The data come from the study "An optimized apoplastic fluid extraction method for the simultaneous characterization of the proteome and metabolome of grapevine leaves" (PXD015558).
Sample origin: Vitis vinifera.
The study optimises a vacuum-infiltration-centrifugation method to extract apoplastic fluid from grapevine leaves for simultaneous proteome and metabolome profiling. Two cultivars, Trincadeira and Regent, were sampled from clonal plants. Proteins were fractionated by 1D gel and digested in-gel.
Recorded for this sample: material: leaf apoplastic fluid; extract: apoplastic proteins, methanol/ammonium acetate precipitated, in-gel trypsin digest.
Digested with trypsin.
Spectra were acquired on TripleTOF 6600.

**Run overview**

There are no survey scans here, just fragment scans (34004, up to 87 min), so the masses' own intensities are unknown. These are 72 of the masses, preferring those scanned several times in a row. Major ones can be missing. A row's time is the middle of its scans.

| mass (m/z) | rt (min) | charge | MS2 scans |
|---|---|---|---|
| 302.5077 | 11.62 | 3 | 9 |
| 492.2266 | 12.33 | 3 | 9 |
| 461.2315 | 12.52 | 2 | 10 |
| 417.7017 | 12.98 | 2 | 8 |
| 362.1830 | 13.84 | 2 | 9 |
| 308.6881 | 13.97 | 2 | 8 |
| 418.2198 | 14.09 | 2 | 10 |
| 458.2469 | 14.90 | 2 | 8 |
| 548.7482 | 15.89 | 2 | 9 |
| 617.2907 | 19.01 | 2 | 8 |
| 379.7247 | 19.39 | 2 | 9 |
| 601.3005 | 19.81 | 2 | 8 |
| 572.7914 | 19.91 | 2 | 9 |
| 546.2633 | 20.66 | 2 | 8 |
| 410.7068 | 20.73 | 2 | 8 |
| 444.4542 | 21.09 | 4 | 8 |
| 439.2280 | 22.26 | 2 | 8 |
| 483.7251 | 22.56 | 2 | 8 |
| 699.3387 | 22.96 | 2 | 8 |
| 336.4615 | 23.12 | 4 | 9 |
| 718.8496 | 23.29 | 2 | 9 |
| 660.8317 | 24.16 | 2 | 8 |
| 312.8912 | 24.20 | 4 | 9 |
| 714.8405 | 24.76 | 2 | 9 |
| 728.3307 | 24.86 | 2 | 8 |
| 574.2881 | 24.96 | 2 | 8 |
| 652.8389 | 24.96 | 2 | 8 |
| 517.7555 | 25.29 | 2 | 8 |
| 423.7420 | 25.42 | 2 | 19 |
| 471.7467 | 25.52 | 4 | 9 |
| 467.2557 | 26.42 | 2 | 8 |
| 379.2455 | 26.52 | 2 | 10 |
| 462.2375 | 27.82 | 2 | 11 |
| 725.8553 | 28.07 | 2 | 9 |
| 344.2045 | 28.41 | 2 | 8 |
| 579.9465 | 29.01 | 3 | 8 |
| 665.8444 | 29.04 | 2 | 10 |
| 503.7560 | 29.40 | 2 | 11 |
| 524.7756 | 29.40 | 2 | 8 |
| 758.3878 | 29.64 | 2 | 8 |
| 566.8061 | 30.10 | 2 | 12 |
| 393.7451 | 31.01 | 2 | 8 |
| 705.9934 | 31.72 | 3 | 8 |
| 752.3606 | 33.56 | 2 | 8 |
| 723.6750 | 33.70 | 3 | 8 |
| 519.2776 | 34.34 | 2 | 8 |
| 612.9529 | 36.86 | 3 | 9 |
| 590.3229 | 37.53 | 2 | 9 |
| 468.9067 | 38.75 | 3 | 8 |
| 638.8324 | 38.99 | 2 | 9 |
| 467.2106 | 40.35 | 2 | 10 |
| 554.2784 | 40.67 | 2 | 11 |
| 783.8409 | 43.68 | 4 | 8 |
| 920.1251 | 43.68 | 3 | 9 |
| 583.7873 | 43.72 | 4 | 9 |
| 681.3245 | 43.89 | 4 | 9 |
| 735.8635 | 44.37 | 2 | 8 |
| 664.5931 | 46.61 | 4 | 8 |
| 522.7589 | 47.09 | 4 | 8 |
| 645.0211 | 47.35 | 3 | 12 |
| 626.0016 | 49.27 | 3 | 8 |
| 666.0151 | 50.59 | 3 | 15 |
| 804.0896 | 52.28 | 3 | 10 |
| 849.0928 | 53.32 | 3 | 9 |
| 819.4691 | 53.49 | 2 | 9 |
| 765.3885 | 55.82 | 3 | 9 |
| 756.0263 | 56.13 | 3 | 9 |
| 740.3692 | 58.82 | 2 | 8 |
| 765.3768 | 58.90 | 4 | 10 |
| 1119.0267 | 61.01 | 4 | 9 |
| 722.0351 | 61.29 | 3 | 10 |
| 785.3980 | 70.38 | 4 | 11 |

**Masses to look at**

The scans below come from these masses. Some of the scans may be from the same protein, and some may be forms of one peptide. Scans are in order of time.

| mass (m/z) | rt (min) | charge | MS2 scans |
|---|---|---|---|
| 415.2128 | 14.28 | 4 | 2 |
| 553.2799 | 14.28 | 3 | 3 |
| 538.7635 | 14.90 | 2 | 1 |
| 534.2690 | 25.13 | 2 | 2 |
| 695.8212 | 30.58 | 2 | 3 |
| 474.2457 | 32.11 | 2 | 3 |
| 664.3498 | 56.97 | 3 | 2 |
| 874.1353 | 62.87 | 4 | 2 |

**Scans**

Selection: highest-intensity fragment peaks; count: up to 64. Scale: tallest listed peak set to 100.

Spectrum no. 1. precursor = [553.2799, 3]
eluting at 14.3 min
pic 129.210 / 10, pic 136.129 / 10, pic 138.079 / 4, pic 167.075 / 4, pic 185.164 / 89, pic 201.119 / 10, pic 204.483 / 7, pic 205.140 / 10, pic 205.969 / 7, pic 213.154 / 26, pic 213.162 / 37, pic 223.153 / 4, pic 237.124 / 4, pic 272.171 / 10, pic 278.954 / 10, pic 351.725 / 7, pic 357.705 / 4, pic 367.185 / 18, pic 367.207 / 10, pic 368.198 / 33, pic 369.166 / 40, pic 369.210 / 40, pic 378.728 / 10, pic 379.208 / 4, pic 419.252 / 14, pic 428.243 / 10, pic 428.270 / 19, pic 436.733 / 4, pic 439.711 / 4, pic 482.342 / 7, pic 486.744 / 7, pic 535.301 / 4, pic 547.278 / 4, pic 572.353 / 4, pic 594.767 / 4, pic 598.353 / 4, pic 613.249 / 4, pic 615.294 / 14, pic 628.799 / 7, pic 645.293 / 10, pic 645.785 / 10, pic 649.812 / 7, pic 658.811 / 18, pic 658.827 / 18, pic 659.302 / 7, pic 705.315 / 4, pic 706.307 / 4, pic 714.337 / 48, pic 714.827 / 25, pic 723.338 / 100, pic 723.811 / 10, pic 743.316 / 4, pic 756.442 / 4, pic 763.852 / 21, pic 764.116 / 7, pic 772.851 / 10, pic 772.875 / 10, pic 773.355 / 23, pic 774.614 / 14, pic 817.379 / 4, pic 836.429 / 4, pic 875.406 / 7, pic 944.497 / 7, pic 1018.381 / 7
Assignment: LVESQETDRGDRPR
Conf.: almost certain
Runners-up: n/a
Fragment matches:
y2 +PR	272.17
y3 +R	428.27
y6 +RGD	756.44
y6²⁺	378.73
y8²⁺ +TD	486.74
y10²⁺ +QE	615.29
y11²⁺ +S	658.81
y12²⁺ +E	723.34
y13²⁺ +V	772.88
b2 +LV	213.16
y11-H2O²⁺	649.81
y12-H2O²⁺	714.34
y12-NH3²⁺	714.83
y13-H2O²⁺	763.85
a2	185.16
prec-H2O³⁺	547.28
y11²⁺ M+1	659.30

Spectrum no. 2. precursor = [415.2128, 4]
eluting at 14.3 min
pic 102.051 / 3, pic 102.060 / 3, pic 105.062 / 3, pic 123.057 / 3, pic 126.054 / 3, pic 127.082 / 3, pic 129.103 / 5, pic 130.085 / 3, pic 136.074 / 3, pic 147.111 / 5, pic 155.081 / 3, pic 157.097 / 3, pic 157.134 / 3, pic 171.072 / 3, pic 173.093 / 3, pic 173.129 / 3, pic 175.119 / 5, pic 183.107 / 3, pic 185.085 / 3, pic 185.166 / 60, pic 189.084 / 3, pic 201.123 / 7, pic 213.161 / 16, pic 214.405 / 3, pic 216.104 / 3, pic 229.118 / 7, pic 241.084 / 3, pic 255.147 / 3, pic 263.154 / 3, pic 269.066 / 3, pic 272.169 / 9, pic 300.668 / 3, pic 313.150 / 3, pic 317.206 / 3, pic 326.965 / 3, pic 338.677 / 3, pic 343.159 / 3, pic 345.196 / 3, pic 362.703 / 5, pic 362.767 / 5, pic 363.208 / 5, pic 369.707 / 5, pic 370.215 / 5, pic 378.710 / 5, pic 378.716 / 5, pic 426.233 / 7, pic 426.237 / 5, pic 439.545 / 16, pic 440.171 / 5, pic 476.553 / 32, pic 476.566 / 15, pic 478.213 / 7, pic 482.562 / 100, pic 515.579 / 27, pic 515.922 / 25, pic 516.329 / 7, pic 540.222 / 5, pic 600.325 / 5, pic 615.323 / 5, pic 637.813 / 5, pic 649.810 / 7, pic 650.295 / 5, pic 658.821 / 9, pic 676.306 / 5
The same neutral mass as scan 1, at another charge and at about the same time. Recurring here: scan 1's b2, y2 and y11²⁺.
Assignment: LVESQETDRGDRPR
Conf.: almost certain
Runners-up: n/a
Fragment matches:
y1 +R	175.12
y2 +P	272.17
y5 +GDR	600.33
y5²⁺	300.67
y6²⁺ +R	378.72
y11²⁺	658.82
y11³⁺	439.55
y12³⁺ +E	482.56
y13³⁺ +V	515.58
b2 +LV	213.16
y2-NH3	255.15
y4-H2O²⁺	263.15
y6-H2O²⁺	369.71
y11-H2O²⁺	649.81
y11-NH3²⁺	650.30
a2	185.17
int(VE-CO)	201.12
int(VE)	229.12
y13³⁺ M+1	515.92

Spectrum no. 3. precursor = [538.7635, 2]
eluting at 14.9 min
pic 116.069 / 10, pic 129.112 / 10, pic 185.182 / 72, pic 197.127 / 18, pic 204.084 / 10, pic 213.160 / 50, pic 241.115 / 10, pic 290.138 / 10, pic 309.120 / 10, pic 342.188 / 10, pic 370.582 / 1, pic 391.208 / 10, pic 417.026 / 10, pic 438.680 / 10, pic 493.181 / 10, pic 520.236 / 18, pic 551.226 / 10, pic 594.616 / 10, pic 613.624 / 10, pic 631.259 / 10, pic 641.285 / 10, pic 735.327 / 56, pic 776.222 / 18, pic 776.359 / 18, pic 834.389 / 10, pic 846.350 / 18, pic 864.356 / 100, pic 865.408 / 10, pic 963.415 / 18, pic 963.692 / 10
Assignment: LVESQETDR
Conf.: almost certain
Runners-up: n/a
Fragment matches:
y2 +DR	290.14
y3 +T	391.21
y4 +E	520.24
y6 +SQ	735.33
y7 +E	864.36
y8 +V	963.42
b2 +LV	213.16
y5-NH3	631.26
y7-H2O	846.35
immonium R	129.11

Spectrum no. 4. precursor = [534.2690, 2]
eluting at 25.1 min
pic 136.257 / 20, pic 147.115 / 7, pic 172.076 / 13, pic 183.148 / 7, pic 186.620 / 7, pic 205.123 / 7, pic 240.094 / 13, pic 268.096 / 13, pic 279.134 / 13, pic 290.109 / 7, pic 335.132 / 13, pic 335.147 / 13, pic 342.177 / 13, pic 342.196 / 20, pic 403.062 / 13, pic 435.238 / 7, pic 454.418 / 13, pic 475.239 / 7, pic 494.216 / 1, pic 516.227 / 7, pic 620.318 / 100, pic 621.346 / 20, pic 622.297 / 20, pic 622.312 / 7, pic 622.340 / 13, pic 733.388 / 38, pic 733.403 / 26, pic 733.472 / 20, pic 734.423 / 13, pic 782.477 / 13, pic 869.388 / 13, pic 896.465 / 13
Assignment: GNYIGQRPY
Conf.: almost certain
Runners-up: n/a
Fragment matches:
y2 +PY	279.13
y3 +R	435.24
y5 +GQ	620.32
y6 +I	733.40
y7 +Y	896.47
b2 +GN	172.08
b3 +Y	335.13
int(GQR)	342.20

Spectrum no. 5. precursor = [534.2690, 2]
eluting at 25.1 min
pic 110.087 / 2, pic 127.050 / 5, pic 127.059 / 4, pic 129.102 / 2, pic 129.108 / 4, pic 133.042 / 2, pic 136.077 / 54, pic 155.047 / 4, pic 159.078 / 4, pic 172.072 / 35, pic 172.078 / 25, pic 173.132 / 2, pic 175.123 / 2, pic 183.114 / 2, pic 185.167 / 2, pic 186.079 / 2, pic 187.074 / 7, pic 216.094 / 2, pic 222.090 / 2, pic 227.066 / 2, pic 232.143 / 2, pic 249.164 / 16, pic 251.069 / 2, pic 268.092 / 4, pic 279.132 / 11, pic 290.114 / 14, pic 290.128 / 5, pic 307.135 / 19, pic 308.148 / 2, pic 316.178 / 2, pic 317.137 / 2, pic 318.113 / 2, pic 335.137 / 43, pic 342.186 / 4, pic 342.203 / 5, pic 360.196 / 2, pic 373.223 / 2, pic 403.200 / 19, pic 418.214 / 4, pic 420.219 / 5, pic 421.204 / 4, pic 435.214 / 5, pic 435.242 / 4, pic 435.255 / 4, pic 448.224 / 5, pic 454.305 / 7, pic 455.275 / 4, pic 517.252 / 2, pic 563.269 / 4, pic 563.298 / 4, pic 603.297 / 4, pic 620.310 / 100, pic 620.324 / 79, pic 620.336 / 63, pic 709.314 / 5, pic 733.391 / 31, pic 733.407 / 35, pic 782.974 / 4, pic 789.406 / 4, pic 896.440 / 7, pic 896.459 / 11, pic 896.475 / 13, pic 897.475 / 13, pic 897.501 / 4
Same precursor as scan 4 and at about the same time. Shared peaks include scan 4's b2, b3, y2, y3, y5, y6 and y7.
Assignment: GNYIGQRPY
Conf.: almost certain
Runners-up: n/a
Fragment matches:
y2 +PY	279.13
y3 +R	435.24
y4 +Q	563.30
y5 +G	620.31
y6 +I	733.41
y7 +Y	896.46
b2 +GN	172.07
b3 +Y	335.14
b4 +I	448.22
b7 +GQR	789.41
y3-NH3	418.21
y5-NH3	603.30
b2-NH3	155.05
b3-NH3	318.11
b8-NH3²⁺	435.21
a3	307.14
int(GQR)	342.19
int(IGQR)	455.28
immonium Y	136.08

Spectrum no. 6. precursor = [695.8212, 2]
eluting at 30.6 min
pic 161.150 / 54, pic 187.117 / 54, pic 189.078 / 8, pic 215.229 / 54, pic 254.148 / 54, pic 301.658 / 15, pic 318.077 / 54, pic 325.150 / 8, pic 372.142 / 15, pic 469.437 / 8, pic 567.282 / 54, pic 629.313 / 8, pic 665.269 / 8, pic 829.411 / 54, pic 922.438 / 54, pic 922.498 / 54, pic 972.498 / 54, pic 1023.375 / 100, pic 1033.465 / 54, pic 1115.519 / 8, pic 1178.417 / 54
Assignment: not identified

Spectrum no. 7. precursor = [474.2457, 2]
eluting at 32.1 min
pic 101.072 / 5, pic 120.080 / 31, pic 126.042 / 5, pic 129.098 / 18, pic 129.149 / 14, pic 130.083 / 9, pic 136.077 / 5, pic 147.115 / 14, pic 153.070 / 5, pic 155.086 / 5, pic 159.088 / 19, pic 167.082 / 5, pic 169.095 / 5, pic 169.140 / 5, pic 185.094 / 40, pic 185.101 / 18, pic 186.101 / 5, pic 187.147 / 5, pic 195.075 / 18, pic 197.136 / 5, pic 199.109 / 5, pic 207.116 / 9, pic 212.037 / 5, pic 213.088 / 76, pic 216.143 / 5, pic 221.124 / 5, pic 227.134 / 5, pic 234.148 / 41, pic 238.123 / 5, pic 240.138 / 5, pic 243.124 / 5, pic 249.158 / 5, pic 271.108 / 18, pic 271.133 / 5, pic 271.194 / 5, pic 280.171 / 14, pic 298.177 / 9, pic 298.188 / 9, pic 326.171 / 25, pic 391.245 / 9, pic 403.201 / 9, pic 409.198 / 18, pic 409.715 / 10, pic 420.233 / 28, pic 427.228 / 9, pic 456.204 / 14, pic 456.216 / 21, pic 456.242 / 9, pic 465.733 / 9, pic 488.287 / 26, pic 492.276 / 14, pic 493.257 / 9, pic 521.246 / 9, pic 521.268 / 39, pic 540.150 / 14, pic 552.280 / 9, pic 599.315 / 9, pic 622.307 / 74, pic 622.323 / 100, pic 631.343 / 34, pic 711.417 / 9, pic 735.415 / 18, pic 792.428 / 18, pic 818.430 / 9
Assignment: [Gln->pyro-Glu]-QTLTASSTR
Conf.: less likely
Runners-up: n/a
Fragment matches:
y5	521.27
y6 +T	622.32
y7 +L	735.42
b2 +[Gln->pyro-Glu]-QT	213.09
b3 +L	326.17
b4 +T	427.23
y8-H2O	818.43
y8-H2O²⁺	409.72
b2-H2O	195.08
b4-H2O	409.20
a2	185.09
a3	298.18
prec-NH3²⁺	465.73
immonium Q	101.07

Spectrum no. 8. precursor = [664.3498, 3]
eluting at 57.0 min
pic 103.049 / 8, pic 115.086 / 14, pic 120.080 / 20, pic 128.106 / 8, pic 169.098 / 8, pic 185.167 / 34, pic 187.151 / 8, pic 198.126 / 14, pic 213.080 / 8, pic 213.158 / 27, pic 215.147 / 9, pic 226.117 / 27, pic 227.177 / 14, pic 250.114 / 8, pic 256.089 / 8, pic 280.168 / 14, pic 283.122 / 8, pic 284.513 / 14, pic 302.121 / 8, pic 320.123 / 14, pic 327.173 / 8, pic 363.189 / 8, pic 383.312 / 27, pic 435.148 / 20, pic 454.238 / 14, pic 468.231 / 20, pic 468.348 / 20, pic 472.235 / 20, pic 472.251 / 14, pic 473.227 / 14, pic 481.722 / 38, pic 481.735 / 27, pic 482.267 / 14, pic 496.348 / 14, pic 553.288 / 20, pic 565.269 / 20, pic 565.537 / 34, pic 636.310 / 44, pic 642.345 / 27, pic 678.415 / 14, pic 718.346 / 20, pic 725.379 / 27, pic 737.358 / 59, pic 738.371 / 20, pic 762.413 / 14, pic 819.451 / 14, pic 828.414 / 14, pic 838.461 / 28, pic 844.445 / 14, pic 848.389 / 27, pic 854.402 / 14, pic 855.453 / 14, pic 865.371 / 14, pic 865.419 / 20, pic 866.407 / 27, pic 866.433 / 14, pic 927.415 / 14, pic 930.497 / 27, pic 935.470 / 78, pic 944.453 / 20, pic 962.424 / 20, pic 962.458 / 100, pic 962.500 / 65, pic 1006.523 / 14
Assignment: IVIGLFGDDVPQTAENFR
Conf.: highly likely
Runners-up: n/a
Fragment matches:
y4	565.27
y5 +A	636.31
y6 +T	737.36
y7 +Q	865.42
y8 +P	962.46
y8²⁺	481.74
b2 +IV	213.16
b5 +IGL	496.35
b9	930.50
y7-NH3	848.39
y8-H2O	944.45
y8-NH3²⁺	473.23
a2	185.17
a5	468.35
int(FGD)	320.12
int(FGDD)	435.15
immonium F	120.08
y6 M+1	738.37
y7 M+1	866.43

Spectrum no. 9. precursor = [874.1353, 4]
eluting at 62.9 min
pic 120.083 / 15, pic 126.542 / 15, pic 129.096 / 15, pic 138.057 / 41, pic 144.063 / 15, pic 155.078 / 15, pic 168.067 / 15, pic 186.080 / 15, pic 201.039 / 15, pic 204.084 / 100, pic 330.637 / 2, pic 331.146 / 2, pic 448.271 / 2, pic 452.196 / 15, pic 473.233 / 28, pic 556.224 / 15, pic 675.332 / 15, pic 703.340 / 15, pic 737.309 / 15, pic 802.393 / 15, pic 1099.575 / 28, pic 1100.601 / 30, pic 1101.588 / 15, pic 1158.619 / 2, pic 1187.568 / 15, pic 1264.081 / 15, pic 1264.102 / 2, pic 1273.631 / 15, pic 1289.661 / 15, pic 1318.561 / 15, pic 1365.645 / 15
Assignment: unknown

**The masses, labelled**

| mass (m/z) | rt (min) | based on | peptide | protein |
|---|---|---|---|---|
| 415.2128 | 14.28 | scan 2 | LVESQETDRGDRPR | Peptidyl-prolyl cis-trans isomerase (A0ABY9BHG2) |
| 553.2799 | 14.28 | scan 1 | LVESQETDRGDRPR | Peptidyl-prolyl cis-trans isomerase (A0ABY9BHG2) |
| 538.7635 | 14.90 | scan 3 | LVESQETDR | Peptidyl-prolyl cis-trans isomerase (A0ABY9BHG2) |
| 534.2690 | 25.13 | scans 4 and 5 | GNYIGQRPY | SCP domain-containing protein (A0ABY9BN83) |
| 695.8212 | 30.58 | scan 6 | unknown | - |
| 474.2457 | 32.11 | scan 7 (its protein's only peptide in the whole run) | [Gln->pyro-Glu]-QTLTASSTR (only a guess) | Retrovirus-related Pol polyprotein from transposon TNT 1-94 (A0A438JN36), if the peptide is right (rests on one peptide) |
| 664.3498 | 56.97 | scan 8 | IVIGLFGDDVPQTAENFR | Peptidyl-prolyl cis-trans isomerase (A0ABY9BHG2) |
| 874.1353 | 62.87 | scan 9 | unknown | - |

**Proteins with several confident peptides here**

- Scans 1, 2, 3 and 8: 3 peptides of Peptidyl-prolyl cis-trans isomerase (VitviT2T_001563, A0ABY9BHG2). These scans cover residues 114-131 and 235-248 of its 262 residues.